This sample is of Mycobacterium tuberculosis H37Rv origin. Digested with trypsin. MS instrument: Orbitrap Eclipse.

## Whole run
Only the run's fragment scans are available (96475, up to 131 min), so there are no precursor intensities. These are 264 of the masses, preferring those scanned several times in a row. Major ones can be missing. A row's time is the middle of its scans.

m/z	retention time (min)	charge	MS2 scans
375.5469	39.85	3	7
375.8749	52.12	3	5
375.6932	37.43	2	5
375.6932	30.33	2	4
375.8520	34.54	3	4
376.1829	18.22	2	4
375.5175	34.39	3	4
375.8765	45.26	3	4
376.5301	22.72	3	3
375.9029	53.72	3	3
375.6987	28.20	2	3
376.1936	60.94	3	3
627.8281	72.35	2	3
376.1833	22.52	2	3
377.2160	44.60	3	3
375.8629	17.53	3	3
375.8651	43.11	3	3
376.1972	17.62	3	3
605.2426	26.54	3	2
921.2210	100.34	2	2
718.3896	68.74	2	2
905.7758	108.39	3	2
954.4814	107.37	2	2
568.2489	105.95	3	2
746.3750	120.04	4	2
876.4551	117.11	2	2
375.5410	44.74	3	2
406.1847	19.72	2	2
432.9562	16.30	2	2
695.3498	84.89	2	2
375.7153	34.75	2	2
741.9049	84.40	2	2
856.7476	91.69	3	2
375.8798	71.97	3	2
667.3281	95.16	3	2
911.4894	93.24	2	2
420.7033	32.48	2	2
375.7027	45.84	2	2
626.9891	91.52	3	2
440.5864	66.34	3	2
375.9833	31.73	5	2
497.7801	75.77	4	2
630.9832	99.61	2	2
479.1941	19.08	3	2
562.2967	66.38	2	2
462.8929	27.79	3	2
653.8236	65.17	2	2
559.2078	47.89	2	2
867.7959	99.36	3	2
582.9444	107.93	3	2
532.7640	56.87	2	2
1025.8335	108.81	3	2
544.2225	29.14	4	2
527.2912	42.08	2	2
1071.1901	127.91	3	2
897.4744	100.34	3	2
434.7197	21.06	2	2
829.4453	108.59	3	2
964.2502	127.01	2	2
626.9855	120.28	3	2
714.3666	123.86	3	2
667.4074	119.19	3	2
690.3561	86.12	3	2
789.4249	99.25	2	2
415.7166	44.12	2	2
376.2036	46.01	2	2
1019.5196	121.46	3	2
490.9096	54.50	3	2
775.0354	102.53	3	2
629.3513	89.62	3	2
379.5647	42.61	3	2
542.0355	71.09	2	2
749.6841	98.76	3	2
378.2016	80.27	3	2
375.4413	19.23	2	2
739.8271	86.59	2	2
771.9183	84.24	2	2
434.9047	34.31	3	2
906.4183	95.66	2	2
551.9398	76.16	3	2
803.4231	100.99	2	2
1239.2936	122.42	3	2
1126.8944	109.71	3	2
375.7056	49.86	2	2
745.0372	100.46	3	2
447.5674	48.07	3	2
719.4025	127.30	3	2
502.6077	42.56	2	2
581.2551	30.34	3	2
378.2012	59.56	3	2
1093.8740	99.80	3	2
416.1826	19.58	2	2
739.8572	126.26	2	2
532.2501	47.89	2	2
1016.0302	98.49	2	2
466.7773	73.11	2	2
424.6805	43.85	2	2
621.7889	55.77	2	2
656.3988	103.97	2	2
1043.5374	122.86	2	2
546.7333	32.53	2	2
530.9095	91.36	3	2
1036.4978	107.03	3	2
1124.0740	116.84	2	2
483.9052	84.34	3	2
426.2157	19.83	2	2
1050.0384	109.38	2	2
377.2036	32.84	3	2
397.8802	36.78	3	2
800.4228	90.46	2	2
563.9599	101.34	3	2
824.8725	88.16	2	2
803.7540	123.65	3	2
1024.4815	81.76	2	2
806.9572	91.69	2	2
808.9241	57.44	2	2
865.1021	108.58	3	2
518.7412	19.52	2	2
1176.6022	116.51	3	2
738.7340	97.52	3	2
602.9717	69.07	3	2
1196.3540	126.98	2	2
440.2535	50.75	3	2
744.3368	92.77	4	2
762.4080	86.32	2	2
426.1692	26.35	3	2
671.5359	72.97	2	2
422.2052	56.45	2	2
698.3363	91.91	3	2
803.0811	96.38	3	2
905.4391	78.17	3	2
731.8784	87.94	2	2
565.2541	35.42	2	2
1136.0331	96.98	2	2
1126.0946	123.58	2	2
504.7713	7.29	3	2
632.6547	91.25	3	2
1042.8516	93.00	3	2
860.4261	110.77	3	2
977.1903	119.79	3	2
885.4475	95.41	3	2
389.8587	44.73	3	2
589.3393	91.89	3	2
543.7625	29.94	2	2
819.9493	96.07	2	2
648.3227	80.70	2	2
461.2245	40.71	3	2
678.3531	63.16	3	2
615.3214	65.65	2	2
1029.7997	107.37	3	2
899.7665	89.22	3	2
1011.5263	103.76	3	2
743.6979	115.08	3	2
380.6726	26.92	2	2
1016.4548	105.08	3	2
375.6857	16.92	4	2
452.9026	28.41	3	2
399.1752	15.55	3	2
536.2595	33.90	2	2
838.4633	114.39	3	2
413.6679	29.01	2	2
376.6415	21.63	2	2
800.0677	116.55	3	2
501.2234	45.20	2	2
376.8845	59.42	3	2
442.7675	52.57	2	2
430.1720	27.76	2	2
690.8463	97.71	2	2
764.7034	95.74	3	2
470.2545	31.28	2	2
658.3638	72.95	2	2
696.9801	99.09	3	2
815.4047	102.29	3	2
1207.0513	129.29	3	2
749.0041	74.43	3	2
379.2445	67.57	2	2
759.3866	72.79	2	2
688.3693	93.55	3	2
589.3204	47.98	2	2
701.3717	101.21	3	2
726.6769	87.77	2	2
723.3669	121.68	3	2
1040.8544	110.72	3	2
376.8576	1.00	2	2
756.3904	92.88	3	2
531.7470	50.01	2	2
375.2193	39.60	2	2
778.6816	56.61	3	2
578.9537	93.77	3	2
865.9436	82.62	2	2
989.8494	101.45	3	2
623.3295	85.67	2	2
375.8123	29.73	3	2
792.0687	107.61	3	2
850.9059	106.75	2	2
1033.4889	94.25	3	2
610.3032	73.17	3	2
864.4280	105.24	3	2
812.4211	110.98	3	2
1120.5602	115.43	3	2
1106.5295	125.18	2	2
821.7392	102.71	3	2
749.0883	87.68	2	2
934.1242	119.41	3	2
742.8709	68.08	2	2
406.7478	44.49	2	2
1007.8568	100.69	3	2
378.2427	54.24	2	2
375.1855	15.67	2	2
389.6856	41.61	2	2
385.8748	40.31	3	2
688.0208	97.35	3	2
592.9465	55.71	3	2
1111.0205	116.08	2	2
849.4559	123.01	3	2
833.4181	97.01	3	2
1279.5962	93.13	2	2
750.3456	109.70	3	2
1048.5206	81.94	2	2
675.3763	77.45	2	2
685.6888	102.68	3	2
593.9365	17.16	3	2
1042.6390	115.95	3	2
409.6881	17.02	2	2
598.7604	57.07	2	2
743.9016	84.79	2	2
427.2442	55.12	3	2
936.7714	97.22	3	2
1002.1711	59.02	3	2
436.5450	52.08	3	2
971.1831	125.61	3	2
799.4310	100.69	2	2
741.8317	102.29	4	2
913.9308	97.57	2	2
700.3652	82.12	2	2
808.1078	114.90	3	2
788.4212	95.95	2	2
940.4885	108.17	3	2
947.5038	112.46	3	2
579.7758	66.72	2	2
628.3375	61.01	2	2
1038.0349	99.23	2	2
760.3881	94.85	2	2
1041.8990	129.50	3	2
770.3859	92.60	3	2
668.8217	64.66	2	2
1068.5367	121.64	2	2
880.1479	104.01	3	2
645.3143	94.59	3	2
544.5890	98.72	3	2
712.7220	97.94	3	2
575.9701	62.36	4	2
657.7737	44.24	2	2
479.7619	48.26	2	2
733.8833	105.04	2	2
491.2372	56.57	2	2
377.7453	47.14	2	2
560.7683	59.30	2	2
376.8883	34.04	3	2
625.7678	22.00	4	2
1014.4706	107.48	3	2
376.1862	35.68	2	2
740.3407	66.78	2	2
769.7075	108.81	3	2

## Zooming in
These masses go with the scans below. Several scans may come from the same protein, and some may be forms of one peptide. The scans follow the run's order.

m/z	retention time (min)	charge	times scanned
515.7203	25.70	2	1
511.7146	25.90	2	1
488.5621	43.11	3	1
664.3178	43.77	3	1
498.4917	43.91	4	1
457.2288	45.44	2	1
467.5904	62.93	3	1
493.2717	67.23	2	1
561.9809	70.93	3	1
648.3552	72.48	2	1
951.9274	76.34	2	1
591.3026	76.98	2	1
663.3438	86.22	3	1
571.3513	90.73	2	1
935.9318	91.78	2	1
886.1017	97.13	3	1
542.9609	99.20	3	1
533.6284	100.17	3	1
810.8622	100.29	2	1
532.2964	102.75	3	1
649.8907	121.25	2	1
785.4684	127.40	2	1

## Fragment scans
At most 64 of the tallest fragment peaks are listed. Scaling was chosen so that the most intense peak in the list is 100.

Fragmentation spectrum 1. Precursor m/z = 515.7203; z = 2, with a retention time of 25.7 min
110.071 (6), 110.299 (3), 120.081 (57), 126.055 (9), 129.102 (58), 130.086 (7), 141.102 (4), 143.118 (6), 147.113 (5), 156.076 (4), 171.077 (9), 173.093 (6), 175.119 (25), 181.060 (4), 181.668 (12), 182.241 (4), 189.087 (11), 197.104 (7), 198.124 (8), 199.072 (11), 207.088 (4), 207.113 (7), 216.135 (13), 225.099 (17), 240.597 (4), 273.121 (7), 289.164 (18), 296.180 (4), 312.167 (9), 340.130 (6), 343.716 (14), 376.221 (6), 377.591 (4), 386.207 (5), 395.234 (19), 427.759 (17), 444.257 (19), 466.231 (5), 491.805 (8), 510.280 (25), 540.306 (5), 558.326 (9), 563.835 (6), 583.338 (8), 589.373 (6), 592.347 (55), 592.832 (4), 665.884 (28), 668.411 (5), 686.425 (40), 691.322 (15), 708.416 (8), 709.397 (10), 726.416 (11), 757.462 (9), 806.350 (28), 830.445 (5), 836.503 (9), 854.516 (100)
Leading candidate: SHDWTDNR
Confidence: fairly high, 90%
Annotated peaks:
mz,ion
110.071,imm(H)
175.119,y1
197.104,a2
207.088,b2-H2O
225.099,b2
289.164,y2
340.130,b3
691.322,y5
806.350,y6

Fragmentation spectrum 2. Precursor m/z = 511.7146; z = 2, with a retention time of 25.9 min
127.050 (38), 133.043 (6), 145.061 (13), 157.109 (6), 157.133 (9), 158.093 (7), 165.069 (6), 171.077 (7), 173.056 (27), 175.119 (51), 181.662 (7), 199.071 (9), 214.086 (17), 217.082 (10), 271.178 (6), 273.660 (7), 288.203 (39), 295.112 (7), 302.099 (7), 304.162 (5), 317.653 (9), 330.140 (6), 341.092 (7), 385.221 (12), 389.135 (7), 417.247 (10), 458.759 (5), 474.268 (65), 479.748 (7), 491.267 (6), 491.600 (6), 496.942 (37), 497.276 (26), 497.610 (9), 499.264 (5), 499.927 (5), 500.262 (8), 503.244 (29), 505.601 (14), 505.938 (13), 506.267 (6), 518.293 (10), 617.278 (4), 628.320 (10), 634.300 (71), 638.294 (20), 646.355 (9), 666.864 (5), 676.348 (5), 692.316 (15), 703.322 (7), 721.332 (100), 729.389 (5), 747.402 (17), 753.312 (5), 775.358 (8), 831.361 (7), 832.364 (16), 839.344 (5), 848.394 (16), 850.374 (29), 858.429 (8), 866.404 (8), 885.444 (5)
Leading candidate: GDESC[Carbamidomethyl]GELR
Confidence: high, 99%
Annotated peaks:
mz,ion
133.043,imm(C(cam))
145.061,a2
157.109,y1-H2O
158.093,y1-NH3
173.056,b2
175.119,y1
199.071,int. ES-H2O
217.082,int. ES
271.178,y2-NH3
288.203,y2
302.099,b3
317.653,y5²⁺
389.135,b4
417.247,y3
474.268,y4
617.278,y5-NH3
634.300,y5
703.322,y6-H2O
721.332,y6
832.364,y7-H2O
850.374,y7
Probably mixed in: RIDGAYGDR [z=2] - b3 385.221, y6 638.294, b8 848.394, y8 866.404

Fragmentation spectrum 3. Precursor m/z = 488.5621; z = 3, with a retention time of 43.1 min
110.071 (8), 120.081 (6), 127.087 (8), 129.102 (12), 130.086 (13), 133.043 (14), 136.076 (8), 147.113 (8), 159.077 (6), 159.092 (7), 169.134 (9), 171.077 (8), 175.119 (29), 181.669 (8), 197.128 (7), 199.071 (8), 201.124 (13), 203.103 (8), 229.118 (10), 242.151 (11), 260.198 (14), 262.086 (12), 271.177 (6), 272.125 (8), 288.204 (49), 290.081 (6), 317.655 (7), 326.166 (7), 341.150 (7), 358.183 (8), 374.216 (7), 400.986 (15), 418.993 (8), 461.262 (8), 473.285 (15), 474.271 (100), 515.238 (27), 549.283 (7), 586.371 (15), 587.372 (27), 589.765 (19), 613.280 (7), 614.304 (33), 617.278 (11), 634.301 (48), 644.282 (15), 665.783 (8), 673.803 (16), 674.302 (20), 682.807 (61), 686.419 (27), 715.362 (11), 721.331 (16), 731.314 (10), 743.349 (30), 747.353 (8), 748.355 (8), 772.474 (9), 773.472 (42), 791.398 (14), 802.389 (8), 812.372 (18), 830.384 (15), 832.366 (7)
Compared with scan 2, the neutral mass is about 441.25 Da heavier. Recurring here: scan 2's y1, y2, y4, y5, y5²⁺ and y6. Shifted by that mass: scan 2's b2 to 614.304 (b5 here), b3 to 743.349 (b6 here), b4 to 830.384 (b7 here).
Leading candidate: VWRGDESC[Carbamidomethyl]GELR
Confidence: high, 99%
Annotated peaks:
mz,ion
133.043,imm(C(cam))
159.092,imm(W)
175.119,y1
271.177,y2-NH3
288.204,y2
317.655,y5²⁺
474.271,y4
515.238,int. WRGD
589.765,y10²⁺
614.304,b5
617.278,y5-NH3
634.301,y5
673.803,y11-H2O²⁺
674.302,y11-H2O²⁺ isotope
682.807,y11²⁺
721.331,y6
743.349,b6
802.389,a7
812.372,b7-H2O
830.384,b7
832.366,y7-H2O
Probably mixed in: TTSVIVAGAR [z=2] - b2 203.103, y4 374.216, y5 473.285, y6 586.371, y8 772.474

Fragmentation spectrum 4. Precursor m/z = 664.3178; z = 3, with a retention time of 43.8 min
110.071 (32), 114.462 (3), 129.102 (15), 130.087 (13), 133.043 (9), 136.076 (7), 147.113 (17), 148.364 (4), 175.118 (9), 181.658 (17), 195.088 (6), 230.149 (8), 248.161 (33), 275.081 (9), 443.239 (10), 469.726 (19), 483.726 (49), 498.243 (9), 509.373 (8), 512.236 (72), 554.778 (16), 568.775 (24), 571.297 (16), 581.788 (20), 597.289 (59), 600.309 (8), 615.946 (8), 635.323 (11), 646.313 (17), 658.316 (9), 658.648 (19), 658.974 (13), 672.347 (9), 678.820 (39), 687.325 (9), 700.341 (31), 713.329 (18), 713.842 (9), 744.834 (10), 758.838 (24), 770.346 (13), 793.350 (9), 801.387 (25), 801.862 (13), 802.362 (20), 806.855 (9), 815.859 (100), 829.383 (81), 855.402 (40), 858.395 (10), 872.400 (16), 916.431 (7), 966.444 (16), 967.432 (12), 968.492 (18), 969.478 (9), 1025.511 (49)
Leading candidate: RSQAQEEHGLGYC[Carbamidomethyl]NITK
Confidence: high, 99%
Annotated peaks:
mz,ion
110.071,imm(H)
129.102,y1-H2O
130.087,y1-NH3
133.043,imm(C(cam))
136.076,imm(Y)
147.113,y1
195.088,int. HG
230.149,y2-H2O
248.161,y2
275.081,int. C[Carbamidomethyl]N
443.239,b4
483.726,b8²⁺
512.236,b9²⁺
568.775,b10²⁺
571.297,b5
581.788,y10²⁺
597.289,b11²⁺
635.323,y5
646.313,y11²⁺
658.316,prec-H2O³⁺
658.648,prec-NH3³⁺
672.347,a6
678.820,b12²⁺
700.341,b6
758.838,b13²⁺
801.387,a7
801.862,y14-NH3²⁺
802.362,y14-NH3²⁺ isotope
806.855,b14-H2O²⁺
815.859,b14²⁺
829.383,b7
855.402,y7
872.400,b15²⁺
966.444,b8
968.492,y8
1025.511,y9

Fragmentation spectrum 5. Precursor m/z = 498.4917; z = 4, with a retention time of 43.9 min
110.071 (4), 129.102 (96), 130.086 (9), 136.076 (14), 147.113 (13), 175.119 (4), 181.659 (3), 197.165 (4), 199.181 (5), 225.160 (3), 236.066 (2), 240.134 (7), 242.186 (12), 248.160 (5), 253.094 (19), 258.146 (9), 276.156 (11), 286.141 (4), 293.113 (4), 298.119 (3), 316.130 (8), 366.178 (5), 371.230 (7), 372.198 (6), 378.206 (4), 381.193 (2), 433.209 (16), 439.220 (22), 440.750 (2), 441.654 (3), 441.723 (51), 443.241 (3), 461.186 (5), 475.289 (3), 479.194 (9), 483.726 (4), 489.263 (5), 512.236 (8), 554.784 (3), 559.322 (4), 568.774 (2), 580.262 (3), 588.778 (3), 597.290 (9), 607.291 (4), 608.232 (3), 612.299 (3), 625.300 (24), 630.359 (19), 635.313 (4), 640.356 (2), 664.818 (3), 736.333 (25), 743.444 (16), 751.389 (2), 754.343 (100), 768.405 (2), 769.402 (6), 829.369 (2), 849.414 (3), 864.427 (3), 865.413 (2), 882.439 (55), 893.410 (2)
Same neutral mass as scan 4, in a different charge state and at about the same time. The peaks in common include that scan's b7, b8²⁺, b9²⁺, b10²⁺, b11²⁺, y1, y2 and y5.
Leading candidate: RSQAQEEHGLGYC[Carbamidomethyl]NITK
Confidence: fairly high, 90%
Annotated peaks:
mz,ion
110.071,imm(H)
129.102,y1-H2O
130.086,y1-NH3
136.076,imm(Y)
147.113,y1
248.160,y2
372.198,b3
443.241,b4
475.289,y4
483.726,b8²⁺
512.236,b9²⁺
568.774,b10²⁺
588.778,b11-NH3²⁺
597.290,b11²⁺
635.313,y5
829.369,b7
865.413,y15-H2O²⁺
Probably mixed in: DHLAAELAR [z=2] - y1 175.119, b2 253.094, b3 366.178, y5 559.322, y6 630.359, y7 743.444

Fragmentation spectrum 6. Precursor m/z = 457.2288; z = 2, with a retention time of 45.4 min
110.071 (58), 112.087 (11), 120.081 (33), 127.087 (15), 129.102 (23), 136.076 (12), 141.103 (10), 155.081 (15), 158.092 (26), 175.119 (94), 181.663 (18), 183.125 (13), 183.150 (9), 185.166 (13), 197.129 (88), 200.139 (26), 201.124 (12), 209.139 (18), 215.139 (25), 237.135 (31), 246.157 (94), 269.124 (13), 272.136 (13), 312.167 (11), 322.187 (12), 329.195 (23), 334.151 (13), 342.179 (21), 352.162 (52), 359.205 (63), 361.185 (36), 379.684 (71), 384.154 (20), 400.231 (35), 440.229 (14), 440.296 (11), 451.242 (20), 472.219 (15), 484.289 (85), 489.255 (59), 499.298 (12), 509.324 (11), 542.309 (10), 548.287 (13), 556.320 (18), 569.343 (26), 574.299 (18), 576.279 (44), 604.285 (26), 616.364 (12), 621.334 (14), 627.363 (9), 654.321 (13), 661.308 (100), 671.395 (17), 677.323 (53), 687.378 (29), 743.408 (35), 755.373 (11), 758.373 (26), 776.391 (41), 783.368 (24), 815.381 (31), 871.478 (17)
Leading candidate: HVTSQDAR
Confidence: high, 99%
Annotated peaks:
mz,ion
110.071,imm(H)
112.087,imm(R-NH3)
158.092,y1-NH3
175.119,y1
209.139,a2
237.135,b2
246.157,y2
361.185,y3
472.219,y4-NH3
576.279,y5
677.323,y6
758.373,y7-H2O
776.391,y7

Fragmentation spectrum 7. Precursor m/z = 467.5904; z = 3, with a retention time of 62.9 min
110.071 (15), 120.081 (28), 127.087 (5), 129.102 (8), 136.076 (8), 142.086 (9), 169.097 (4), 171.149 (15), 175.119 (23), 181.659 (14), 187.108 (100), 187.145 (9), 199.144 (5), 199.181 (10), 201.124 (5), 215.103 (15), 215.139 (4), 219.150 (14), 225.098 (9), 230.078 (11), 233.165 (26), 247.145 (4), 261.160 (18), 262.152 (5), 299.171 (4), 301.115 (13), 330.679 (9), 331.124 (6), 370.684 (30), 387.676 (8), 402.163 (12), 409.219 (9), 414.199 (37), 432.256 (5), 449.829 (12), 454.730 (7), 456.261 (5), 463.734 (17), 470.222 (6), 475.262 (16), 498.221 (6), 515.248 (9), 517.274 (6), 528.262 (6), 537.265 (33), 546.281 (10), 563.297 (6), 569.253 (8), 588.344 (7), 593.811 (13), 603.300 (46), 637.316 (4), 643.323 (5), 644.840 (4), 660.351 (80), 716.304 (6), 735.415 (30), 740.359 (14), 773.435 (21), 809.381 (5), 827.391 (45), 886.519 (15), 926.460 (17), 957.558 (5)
Leading candidate: ITDNALIPMKER
Confidence: high, 99%
Annotated peaks:
mz,ion
175.119,y1
187.145,a2
215.139,b2
299.171,int. NAL
301.115,int. DNA
330.679,y5²⁺
331.124,int. TDN
402.163,int. TDNA
414.199,int. DNAL
432.256,y3
498.221,b5-NH3
515.248,b5
563.297,y4
593.811,y10²⁺
643.323,y5-NH3
660.351,y5
773.435,y6
886.519,y7
957.558,y8
Probably mixed in: DVLFVSHGHFSR [z=3] - b2 215.103, y2 262.152, y3 409.219, y4 546.281, y5 603.300, y6 740.359, y7 827.391, y8 926.460

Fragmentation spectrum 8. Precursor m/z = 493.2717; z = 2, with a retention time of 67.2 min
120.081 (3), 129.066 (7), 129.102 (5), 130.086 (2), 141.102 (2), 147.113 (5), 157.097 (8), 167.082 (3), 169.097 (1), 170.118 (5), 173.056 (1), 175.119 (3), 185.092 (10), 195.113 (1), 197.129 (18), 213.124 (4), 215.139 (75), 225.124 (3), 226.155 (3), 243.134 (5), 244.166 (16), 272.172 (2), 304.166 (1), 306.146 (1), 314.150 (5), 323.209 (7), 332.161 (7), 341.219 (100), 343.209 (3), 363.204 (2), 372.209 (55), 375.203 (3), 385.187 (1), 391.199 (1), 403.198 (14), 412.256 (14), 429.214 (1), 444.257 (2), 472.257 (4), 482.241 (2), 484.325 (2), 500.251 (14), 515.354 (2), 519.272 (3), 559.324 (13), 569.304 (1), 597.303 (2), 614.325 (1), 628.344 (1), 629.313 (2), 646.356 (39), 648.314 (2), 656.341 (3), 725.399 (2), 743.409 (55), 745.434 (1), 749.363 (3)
Leading candidate: EIPSFAPPK
Confidence: high, 99%
Annotated peaks:
mz,ion
120.081,imm(F)
129.102,y1-H2O
130.086,y1-NH3
141.102,int. AP-CO
147.113,y1
157.097,int. PS-CO
167.082,int. PS-H2O
169.097,int. AP
185.092,int. PS
195.113,int. PP
215.139,a2
225.124,b2-H2O
226.155,y2-H2O
243.134,b2
244.166,y2
306.146,int. SFA
314.150,int. PSF-H2O
323.209,y3-H2O
332.161,int. PSF
341.219,y3
363.204,y7-H2O²⁺
372.209,y7²⁺
403.198,int. PSFA
412.256,y4
500.251,int. PSFAP
559.324,y5
597.303,int. PSFAPP
628.344,y6-H2O
646.356,y6
725.399,y7-H2O
743.409,y7

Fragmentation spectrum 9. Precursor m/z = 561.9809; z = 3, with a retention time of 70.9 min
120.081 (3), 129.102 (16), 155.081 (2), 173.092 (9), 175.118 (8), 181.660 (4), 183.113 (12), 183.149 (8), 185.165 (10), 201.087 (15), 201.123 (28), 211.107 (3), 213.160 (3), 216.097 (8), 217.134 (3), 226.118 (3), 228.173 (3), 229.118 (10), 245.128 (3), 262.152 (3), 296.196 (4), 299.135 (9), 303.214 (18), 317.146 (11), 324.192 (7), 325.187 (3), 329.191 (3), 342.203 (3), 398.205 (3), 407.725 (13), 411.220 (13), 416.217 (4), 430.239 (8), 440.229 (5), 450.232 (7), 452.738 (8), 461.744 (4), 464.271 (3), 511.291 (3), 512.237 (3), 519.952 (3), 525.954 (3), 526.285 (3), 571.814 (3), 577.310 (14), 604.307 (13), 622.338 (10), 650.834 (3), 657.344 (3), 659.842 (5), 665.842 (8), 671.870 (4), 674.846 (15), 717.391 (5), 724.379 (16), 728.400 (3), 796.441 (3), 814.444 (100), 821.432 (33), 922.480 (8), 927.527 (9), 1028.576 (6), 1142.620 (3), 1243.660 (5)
Leading candidate: EVIVTNTLPIGEDKR
Confidence: high, 99%
Annotated peaks:
mz,ion
175.118,y1
185.165,int. VI-CO
201.123,a2
211.107,b2-H2O
213.160,int. VI
216.097,int. TN
229.118,b2
299.135,int. TNT-H2O
303.214,y2
317.146,int. TNT
324.192,b3-H2O
342.203,b3
407.725,y7²⁺
416.217,int. VTNT
464.271,y8²⁺
512.237,int. PIGED
571.814,y10²⁺
604.307,y5
622.338,y11²⁺
671.870,y12²⁺
717.391,y6
796.441,y7-H2O
814.444,y7
927.527,y8
1028.576,y9
1142.620,y10
1243.660,y11
Probably mixed in: AETPFFTGPR [z=2] - b2 201.087, y4 430.239, y5 577.310, y6 724.379, y7 821.432, y8 922.480

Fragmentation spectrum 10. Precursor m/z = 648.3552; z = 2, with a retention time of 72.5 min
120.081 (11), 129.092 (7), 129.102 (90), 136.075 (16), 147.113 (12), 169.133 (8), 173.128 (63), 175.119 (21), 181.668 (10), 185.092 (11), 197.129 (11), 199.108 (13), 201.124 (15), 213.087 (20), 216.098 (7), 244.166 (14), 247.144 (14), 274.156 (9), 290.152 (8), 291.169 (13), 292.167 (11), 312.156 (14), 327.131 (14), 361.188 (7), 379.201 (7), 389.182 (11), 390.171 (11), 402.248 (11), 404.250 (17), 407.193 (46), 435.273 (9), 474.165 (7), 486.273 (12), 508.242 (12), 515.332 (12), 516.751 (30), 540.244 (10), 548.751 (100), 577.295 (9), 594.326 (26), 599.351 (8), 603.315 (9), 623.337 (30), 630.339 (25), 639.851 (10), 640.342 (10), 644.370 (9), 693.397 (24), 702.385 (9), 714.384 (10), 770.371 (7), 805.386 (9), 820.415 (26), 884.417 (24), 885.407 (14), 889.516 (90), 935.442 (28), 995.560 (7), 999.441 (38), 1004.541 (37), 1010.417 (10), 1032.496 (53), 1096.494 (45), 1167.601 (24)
Leading candidate: KYDPVVW[Trp->Kynurenin]LGSK
Confidence: fairly high, 90%
Annotated peaks:
mz,ion
129.102,y1-H2O
136.075,imm(Y)
147.113,y1
274.156,b2-H2O
291.169,y3
292.167,b2
312.156,int. DPV
361.188,int. W[Trp->Kynurenin]LG
379.201,a3
389.182,b3-H2O
390.171,b3-NH3
404.250,y4
407.193,b3
486.273,int. PVVW[Trp->Kynurenin]
577.295,y5-NH3
594.326,y5
603.315,b5
693.397,y6
702.385,b6
889.516,y8
1004.541,y9
1167.601,y10

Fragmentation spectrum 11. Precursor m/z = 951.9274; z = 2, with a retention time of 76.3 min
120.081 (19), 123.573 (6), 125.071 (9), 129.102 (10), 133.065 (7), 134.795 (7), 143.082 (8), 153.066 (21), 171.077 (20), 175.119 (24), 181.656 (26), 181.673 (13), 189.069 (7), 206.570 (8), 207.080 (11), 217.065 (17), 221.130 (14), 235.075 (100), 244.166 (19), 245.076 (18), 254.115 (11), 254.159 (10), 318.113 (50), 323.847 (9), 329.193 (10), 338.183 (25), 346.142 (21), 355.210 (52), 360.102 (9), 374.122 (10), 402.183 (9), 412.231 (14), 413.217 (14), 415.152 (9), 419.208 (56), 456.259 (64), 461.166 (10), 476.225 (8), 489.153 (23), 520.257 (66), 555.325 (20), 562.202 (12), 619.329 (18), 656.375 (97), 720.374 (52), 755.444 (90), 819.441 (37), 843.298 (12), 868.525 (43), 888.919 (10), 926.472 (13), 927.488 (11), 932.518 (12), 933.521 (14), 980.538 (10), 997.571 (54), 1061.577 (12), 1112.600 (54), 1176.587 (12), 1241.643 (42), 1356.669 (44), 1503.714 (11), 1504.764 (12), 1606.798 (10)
Leading candidate: M[Oxidation]STFDEDEIVTVTPM[Oxidation]R
Confidence: high, 99%
Annotated peaks:
mz,ion
120.081,imm(F)
171.077,b2-CH4SO
175.119,y1
207.080,a2
217.065,b2-H2O
235.075,b2
318.113,b3-H2O
346.142,int. TPM[Oxidation]
355.210,y3-CH4SO
360.102,int. DED
374.122,int. EDE
402.183,y3-NH3
419.208,y3
456.259,y4-CH4SO
520.257,y4
555.325,y5-CH4SO
619.329,y5
656.375,y6-CH4SO
720.374,y6
755.444,y7-CH4SO
819.441,y7
868.525,y8-CH4SO
932.518,y8
933.521,y8 isotope
997.571,y9-CH4SO
1061.577,y9
1112.600,y10-CH4SO
1176.587,y10
1241.643,y11-CH4SO
1356.669,y12-CH4SO

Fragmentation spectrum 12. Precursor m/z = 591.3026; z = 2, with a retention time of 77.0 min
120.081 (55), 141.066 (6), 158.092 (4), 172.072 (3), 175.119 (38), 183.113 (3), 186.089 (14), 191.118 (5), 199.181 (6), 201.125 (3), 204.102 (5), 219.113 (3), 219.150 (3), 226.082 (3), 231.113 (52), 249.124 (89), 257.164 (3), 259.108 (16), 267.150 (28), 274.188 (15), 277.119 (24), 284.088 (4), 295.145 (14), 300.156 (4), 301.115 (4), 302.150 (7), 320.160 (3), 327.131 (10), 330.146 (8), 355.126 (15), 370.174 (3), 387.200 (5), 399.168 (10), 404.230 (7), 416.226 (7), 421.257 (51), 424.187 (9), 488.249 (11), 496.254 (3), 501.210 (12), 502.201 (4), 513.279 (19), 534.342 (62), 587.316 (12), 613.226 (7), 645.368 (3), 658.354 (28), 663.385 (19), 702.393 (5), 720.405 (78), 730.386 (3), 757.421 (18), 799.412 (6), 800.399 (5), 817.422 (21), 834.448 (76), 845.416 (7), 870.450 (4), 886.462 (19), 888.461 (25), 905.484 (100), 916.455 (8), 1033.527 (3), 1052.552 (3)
Leading candidate: EFANGEIFVR
Confidence: high, 99%
Annotated peaks:
mz,ion
120.081,imm(F)
158.092,y1-NH3
172.072,int. NG
175.119,y1
186.089,int. AN
191.118,int. FA-CO
219.113,int. FA
249.124,a2
257.164,y2-NH3
259.108,b2-H2O
274.188,y2
277.119,b2
300.156,int. GEI
301.115,int. NGE
320.160,a3
330.146,b3-H2O
404.230,y3-NH3
421.257,y3
501.210,b5-H2O
534.342,y4
645.368,y5-H2O
663.385,y5
702.393,y6-H2O
720.405,y6
817.422,y7-NH3
834.448,y7
888.461,y8-NH3
905.484,y8
1052.552,y9
Probably mixed in: FFEVAVTPDR [z=2] - b2 295.145, y3 387.200, b3 424.187, y4 488.249, y5 587.316, y6 658.354, y7 757.421, y8 886.462, y9 1033.527

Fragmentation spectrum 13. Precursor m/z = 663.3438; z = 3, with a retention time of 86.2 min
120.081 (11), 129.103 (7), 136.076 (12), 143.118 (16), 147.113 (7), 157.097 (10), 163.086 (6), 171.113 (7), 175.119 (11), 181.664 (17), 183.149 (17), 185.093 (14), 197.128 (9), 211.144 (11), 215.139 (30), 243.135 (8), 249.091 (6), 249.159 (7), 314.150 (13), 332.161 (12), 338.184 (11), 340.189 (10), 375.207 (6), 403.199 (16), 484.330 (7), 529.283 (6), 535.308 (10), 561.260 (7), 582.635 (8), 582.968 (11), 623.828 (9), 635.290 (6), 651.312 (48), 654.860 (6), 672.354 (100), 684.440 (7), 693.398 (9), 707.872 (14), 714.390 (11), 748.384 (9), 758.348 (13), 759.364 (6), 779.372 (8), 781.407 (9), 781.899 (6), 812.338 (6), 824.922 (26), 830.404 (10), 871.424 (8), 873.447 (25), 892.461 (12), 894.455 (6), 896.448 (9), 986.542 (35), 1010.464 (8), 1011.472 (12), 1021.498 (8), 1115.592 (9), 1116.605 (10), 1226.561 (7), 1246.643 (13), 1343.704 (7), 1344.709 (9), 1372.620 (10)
Relative to scan 8, this peptide measures about 1002.48 Da heavier. Shared peaks include that scan's b2. Shifted by that mass, divided by the ion's charge: scan 8's y2 to 1246.643 (y10 here), y3 to 1343.704 (y11 here), y7²⁺ to 873.447 (y15²⁺ here).
Leading candidate: EIPSFAPPKELQPSEYR
Confidence: high, 99%
Annotated peaks:
mz,ion
120.081,imm(F)
136.076,imm(Y)
157.097,int. PS-CO
175.119,y1
183.149,int. IP-CO
185.093,int. PS
211.144,int. IP
215.139,a2
243.135,b2
314.150,int. PSF-H2O
332.161,int. PSF
338.184,y2
340.189,b3
403.199,int. PSFA
582.635,y15³⁺
582.968,y15³⁺ isotope
623.828,y10²⁺
651.312,y5
672.354,y11²⁺
693.398,int. PPKELQ
707.872,y12²⁺
779.372,y6
781.407,y13²⁺
824.922,y14²⁺
873.447,y15²⁺
892.461,y7
1021.498,y8
1246.643,y10
1343.704,y11
1344.709,y11 isotope

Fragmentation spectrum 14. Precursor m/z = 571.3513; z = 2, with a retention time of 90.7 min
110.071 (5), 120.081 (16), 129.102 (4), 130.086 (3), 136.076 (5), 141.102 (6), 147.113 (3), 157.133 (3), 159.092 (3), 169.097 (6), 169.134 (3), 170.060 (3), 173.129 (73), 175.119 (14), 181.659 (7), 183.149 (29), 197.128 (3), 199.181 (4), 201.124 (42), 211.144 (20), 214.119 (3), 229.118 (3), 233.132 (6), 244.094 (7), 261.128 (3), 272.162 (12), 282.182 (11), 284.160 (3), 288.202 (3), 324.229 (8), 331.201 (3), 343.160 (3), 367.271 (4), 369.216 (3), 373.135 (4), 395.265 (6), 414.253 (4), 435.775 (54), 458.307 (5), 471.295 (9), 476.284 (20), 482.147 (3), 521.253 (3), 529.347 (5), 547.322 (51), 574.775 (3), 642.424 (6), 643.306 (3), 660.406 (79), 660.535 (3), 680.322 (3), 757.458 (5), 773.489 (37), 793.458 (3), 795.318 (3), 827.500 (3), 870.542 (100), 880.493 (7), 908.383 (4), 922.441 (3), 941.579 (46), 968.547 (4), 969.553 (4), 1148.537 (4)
Leading candidate: SIAPLLASTIR
Confidence: high, 99%
Annotated peaks:
mz,ion
141.102,int. AP-CO
169.097,int. AP
173.129,a2
175.119,y1
183.149,int. PL-CO
201.124,b2
211.144,int. PL
272.162,b3
282.182,int. IAP
288.202,y2
324.229,int. PLL
369.216,b4
395.265,int. IAPL
435.775,y8²⁺
471.295,y9²⁺
476.284,y4
547.322,y5
660.406,y6
773.489,y7
870.542,y8
941.579,y9

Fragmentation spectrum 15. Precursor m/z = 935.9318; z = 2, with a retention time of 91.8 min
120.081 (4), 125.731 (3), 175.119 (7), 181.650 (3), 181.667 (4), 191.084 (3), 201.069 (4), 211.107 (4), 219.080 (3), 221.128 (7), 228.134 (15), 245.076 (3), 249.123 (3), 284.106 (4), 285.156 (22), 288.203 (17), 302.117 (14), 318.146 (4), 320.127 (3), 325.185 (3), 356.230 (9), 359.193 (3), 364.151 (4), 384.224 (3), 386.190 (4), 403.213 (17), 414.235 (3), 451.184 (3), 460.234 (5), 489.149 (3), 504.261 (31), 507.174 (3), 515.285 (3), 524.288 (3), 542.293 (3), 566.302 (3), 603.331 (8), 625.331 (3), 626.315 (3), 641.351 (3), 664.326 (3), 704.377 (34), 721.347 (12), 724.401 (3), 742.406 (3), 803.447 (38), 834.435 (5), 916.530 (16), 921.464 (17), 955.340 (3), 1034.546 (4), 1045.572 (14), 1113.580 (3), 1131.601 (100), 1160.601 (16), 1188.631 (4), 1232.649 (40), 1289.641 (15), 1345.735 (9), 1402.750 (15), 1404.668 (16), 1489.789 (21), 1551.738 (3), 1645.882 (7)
Leading candidate: MSTFDEDEIVTVTPMR
Confidence: high, 99%
Annotated peaks:
mz,ion
120.081,imm(F)
175.119,y1
191.084,a2
201.069,b2-H2O
219.080,b2
302.117,b3-H2O
320.127,b3
364.151,int. TFD
386.190,y3-NH3
403.213,y3
451.184,int. STFD
489.149,int. DEDE
504.261,y4
507.174,int. FDED
603.331,y5
704.377,y6
803.447,y7
916.530,y8
955.340,b8
1045.572,y9
1160.601,y10
1289.641,y11
1404.668,y12
1551.738,y13

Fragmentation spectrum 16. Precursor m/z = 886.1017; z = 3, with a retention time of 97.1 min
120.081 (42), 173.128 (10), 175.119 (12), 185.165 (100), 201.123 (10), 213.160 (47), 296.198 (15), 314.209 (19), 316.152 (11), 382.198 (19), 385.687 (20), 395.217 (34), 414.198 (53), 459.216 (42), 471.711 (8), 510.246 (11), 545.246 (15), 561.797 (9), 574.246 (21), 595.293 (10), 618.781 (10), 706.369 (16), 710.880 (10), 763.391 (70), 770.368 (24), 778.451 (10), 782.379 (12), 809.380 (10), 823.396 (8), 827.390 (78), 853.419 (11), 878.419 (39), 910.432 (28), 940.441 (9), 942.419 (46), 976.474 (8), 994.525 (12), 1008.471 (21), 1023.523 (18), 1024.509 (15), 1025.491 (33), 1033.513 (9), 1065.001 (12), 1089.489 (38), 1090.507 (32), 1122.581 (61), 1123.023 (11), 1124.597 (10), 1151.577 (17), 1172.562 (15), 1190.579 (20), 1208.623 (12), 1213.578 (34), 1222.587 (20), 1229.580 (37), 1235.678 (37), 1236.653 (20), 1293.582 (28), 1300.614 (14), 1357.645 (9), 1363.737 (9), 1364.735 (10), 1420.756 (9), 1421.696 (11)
Leading candidate: IVTVDLHTDQIQGFFDGPVDHM[Oxidation]R
Confidence: high, 99%
Annotated peaks:
mz,ion
120.081,imm(F)
173.128,int. VT-CO
175.119,y1
185.165,a2
201.123,int. VT
213.160,b2
296.198,b3-H2O
314.209,b3
316.152,int. TVD
382.198,y7-CH4SO²⁺
385.687,y6²⁺
395.217,y3-CH4SO
414.198,y7²⁺
459.216,y3
471.711,y8²⁺
510.246,y4-CH4SO
545.246,y9²⁺
561.797,b10²⁺
574.246,y4
618.781,y10²⁺
706.369,y6-CH4SO
710.880,b13²⁺
763.391,y7-CH4SO
770.368,y6
778.451,b7
809.380,y7-H2O
827.390,y7
878.419,y8-CH4SO
942.419,y8
994.525,b9
1008.471,y17²⁺
1025.491,y9-CH4SO
1033.513,b19-NH3²⁺
1065.001,y18²⁺
1089.489,y9
1122.581,b10
1172.562,y10-CH4SO
1190.579,y21-CH4SO²⁺
1213.578,y21-H2O²⁺
1222.587,y21²⁺
1229.580,y11-CH4SO
1235.678,b11
1293.582,y11
1357.645,y12-CH4SO
1363.737,b12
1364.735,b12 isotope
1420.756,b13

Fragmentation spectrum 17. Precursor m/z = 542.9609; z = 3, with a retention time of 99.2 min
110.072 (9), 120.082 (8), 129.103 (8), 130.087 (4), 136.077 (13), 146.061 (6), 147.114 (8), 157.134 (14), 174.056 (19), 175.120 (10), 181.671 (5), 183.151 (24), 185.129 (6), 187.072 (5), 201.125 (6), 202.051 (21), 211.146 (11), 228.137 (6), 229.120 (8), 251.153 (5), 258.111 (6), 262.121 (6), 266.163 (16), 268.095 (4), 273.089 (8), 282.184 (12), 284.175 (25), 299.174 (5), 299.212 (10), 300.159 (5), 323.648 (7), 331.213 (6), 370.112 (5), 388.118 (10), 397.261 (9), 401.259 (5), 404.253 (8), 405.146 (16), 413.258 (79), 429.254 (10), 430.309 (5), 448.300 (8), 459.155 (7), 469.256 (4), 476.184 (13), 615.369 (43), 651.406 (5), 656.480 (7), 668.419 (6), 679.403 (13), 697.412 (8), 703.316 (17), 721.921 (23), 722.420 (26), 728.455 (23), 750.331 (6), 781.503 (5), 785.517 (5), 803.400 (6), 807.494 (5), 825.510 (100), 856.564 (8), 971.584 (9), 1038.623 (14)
Leading candidate: W[Dioxidation]ADALGGVPLAFIHK
Confidence: fairly high, 90%
Annotated peaks:
mz,ion
110.072,imm(H)
120.082,imm(F)
129.103,y1-H2O
130.087,y1-NH3
147.114,y1
157.134,int. AL-CO
183.151,int. PL-CO
185.129,int. AL
187.072,int. AD
211.146,int. PL
228.137,int. LGG
251.153,int. IH
258.111,int. ADA
262.121,a2
266.163,y2-H2O
282.184,int. PLA
284.175,y2
299.174,int. ALGG
300.159,int. DAL
397.261,y3
405.146,b3
413.258,y7²⁺
429.254,int. PLAF
476.184,b4
615.369,y5
679.403,int. PLAFIH
703.316,b7
728.455,y6
825.510,y7
1038.623,y10

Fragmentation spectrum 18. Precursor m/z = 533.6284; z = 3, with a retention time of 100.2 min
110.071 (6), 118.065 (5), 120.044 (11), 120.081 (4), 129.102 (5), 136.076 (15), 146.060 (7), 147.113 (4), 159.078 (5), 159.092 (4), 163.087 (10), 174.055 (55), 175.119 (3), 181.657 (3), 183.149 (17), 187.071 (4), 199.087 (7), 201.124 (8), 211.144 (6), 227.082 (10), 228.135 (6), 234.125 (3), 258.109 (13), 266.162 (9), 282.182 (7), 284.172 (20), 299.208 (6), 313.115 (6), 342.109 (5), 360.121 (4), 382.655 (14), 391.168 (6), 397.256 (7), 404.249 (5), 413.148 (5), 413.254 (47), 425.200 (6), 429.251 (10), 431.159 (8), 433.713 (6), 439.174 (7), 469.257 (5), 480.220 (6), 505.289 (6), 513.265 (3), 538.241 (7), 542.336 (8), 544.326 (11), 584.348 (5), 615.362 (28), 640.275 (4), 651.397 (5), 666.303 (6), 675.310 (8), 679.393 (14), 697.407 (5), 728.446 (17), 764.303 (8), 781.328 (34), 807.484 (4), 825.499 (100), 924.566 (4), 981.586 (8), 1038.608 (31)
Compared with scan 17, the neutral mass is about 28.00 Da lighter. The peaks in common include scan 17's y1, y2, y3, y5, y6, y7, y7²⁺ and y10. Moved by the same mass: scan 17's b7 to 675.310.
Leading candidate: W[Trp->Kynurenin]ADALGGVPLAFIHK
Confidence: fairly high, 90%
Annotated peaks:
mz,ion
110.071,imm(H)
120.081,imm(F)
129.102,y1-H2O
147.113,y1
159.078,int. AD-CO
159.092,imm(W)
163.087,a1
183.149,int. PL-CO
187.071,int. AD
211.144,int. PL
228.135,int. LGG
234.125,a2
258.109,int. ADA
266.162,y2-H2O
282.182,int. PLA
284.172,y2
397.256,y3
413.254,y7²⁺
429.251,int. PLAF
469.257,int. AFIH
542.336,int. PLAFI
544.326,y4
615.362,y5
675.310,b7
679.393,int. PLAFIH
728.446,y6
825.499,y7
924.566,y8
981.586,y9
1038.608,y10

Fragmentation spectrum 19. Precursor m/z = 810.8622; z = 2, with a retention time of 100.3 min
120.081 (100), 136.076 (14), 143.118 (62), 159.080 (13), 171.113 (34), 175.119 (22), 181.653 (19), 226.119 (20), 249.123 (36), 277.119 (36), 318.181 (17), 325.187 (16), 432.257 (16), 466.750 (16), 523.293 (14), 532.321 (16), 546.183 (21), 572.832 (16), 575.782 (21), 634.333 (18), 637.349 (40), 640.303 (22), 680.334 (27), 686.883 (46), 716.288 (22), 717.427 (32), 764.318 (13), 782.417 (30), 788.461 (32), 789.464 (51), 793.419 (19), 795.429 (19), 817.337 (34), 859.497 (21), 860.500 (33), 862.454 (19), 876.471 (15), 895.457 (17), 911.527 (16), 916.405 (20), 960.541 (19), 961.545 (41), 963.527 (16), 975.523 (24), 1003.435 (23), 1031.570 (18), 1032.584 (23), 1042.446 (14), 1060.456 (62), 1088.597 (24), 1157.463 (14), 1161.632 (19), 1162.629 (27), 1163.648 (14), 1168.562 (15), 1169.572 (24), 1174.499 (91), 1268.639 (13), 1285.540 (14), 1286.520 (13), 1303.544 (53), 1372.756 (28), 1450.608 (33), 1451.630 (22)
Leading candidate: AVFENGSVTGLFDGDA and a sodium ion in place of a proton (+21.982 Da), position not fixed by the fragments
Confidence: fairly high, 90%
Annotated peaks:
mz,ion
120.081,imm(F)
143.118,a2
171.113,b2
318.181,b3
546.183,y5
716.288,y7
817.337,y8
916.405,y9
1003.435,y10
1042.446,y11-H2O
1060.456,y11
1157.463,y12-NH3
1174.499,y12
1285.540,y13-H2O
1286.520,y13-NH3
1303.544,y13
1450.608,y14

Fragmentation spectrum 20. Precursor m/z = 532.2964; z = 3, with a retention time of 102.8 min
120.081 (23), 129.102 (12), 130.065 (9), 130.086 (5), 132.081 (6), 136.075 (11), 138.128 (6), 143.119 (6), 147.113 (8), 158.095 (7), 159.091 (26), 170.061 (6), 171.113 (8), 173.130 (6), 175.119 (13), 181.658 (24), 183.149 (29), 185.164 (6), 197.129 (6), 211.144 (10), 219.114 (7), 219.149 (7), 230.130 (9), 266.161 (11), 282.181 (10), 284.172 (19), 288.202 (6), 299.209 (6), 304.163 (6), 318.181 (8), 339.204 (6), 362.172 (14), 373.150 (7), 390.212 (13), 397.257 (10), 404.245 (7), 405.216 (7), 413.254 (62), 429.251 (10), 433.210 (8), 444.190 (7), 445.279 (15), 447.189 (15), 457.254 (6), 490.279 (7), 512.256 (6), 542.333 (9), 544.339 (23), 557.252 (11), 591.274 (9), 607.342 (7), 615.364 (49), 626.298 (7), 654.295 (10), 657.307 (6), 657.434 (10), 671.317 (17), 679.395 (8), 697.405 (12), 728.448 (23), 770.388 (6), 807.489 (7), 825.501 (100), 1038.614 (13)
Relative to scan 18, the neutral mass is about 4.00 Da lighter. Recurring here: that scan's y1, y2, y3, y5, y6, y7, y7²⁺ and y10. Moved by the same mass: scan 18's b7 to 671.317.
Leading candidate: WADALGGVPLAFIHK
Confidence: high, 99%
Annotated peaks:
mz,ion
120.081,imm(F)
129.102,y1-H2O
130.086,y1-NH3
143.119,int. LG-CO
147.113,y1
159.091,imm(W)
171.113,int. LG
183.149,int. PL-CO
197.129,int. VP
211.144,int. PL
219.114,int. AF
230.130,a2
266.161,y2-H2O
282.181,int. PLA
284.172,y2
373.150,b3
397.257,y3
413.254,y7²⁺
429.251,int. PLAF
444.190,b4
445.279,int. LAFI
542.333,int. PLAFI
615.364,y5
671.317,b7
679.395,int. PLAFIH
728.448,y6
770.388,b8
825.501,y7
1038.614,y10

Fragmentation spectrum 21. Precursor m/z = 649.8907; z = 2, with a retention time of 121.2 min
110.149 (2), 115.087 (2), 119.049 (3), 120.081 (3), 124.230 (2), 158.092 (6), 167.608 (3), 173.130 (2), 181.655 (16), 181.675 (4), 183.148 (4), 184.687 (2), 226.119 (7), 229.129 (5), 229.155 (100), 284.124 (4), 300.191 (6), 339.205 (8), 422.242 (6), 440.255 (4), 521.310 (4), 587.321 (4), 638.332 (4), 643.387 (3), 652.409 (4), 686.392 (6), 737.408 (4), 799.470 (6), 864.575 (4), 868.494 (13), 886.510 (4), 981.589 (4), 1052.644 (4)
Leading candidate: FPQLTVLSIAPL
Confidence: high, 99%
Annotated peaks:
mz,ion
120.081,imm(F)
226.119,int. PQ
229.155,y2
300.191,y3
339.205,int. PQL
440.255,int. PQLT
587.321,b5
686.392,b6
799.470,b7
868.494,b8-H2O
886.510,b8
981.589,b9-H2O

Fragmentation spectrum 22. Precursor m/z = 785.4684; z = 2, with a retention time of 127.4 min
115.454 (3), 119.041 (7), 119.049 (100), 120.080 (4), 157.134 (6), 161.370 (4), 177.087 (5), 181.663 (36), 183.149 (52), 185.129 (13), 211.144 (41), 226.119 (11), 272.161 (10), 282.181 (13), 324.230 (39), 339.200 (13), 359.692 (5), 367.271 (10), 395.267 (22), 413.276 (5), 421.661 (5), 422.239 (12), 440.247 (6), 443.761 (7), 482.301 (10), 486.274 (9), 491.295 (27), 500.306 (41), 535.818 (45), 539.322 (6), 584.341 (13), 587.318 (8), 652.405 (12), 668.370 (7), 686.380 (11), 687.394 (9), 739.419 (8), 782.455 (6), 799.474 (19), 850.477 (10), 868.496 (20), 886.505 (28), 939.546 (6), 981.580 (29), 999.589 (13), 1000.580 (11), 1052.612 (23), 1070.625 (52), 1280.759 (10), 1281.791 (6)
Against scan 21, the neutral mass is about 271.16 Da heavier. The peaks in common include that scan's b5, b6, b7 and b8. Shifted by that mass: scan 21's y2 to 500.306 (y5 here).
Leading candidate: FPQLTVLSIAPLLAS
Confidence: high, 99%
Annotated peaks:
mz,ion
120.080,imm(F)
177.087,y2
272.161,y3-H2O
282.181,int. IAP
324.230,int. PLL
339.200,int. PQL
395.267,int. IAPL
413.276,int. VLSI
440.247,int. PQLT
482.301,y5-H2O
486.274,b4
500.306,y5
539.322,int. PQLTV
587.318,b5
652.405,int. PQLTVL
668.370,b6-H2O
686.380,b6
799.474,b7
868.496,b8-H2O
886.505,b8
981.580,b9-H2O
999.589,b9
1052.612,b10-H2O
1070.625,b10
1280.759,b12

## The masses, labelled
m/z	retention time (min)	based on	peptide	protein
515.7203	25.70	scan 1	SHDWTDNR	prs
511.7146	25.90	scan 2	GDESC[Carbamidomethyl]GELR	Probable succinate dehydrogenase [iron-sulfur subunit] (Succinic dehydrogenase) (O53669)
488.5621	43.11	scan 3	VWRGDESC[Carbamidomethyl]GELR	Probable succinate dehydrogenase [iron-sulfur subunit] (Succinic dehydrogenase) (O53669)
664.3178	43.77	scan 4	RSQAQEEHGLGYC[Carbamidomethyl]NITK	Probable succinate dehydrogenase [iron-sulfur subunit] (Succinic dehydrogenase) (O53669)
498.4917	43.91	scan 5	RSQAQEEHGLGYC[Carbamidomethyl]NITK	Probable succinate dehydrogenase [iron-sulfur subunit] (Succinic dehydrogenase) (O53669)
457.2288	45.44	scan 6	HVTSQDAR	prs
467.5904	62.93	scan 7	ITDNALIPMKER	Probable succinate dehydrogenase [iron-sulfur subunit] (Succinic dehydrogenase) (O53669)
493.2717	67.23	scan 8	EIPSFAPPK	Probable succinate dehydrogenase [iron-sulfur subunit] (Succinic dehydrogenase) (O53669)
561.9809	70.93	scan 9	EVIVTNTLPIGEDKR	prs
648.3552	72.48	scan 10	KYDPVVW[Trp->Kynurenin]LGSK	Probable succinate dehydrogenase [iron-sulfur subunit] (Succinic dehydrogenase) (O53669)
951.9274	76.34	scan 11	M[Oxidation]STFDEDEIVTVTPM[Oxidation]R	Probable succinate dehydrogenase [iron-sulfur subunit] (Succinic dehydrogenase) (O53669)
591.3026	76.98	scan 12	EFANGEIFVR	prs
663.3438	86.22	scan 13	EIPSFAPPKELQPSEYR	Probable succinate dehydrogenase [iron-sulfur subunit] (Succinic dehydrogenase) (O53669)
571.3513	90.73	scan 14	SIAPLLASTIR	prs
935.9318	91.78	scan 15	MSTFDEDEIVTVTPMR	Probable succinate dehydrogenase [iron-sulfur subunit] (Succinic dehydrogenase) (O53669)
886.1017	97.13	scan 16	IVTVDLHTDQIQGFFDGPVDHM[Oxidation]R	prs
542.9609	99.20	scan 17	W[Dioxidation]ADALGGVPLAFIHK	prs
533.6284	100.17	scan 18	W[Trp->Kynurenin]ADALGGVPLAFIHK	prs
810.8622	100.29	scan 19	AVFENGSVTGLFDGDA plus a sodium ion in place of a proton (+21.982 Da), site not determined	prs
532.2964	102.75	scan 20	WADALGGVPLAFIHK	prs
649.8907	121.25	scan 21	FPQLTVLSIAPL	prs
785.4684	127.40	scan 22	FPQLTVLSIAPLLAS	prs

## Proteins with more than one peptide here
- Scans 1, 6, 9, 12, 14, 16, 17, 18, 19, 20, 21 and 22: 10 peptides of Ribose-phosphate pyrophosphokinase (prs, P9WKE3). These scans cover residues 2-9, 34-51, 132-154, 188-202 and 278-326 of its 326 residues.
- Scans 2, 3, 4, 5, 7, 8, 10, 11, 13 and 15: 8 peptides of Probable succinate dehydrogenase [iron-sulfur subunit] (Succinic dehydrogenase) (Rv0247c, O53669). These scans cover residues 9-20, 77-92, 113-129, 190-206, 218-229 and 234-244 of its 248 residues.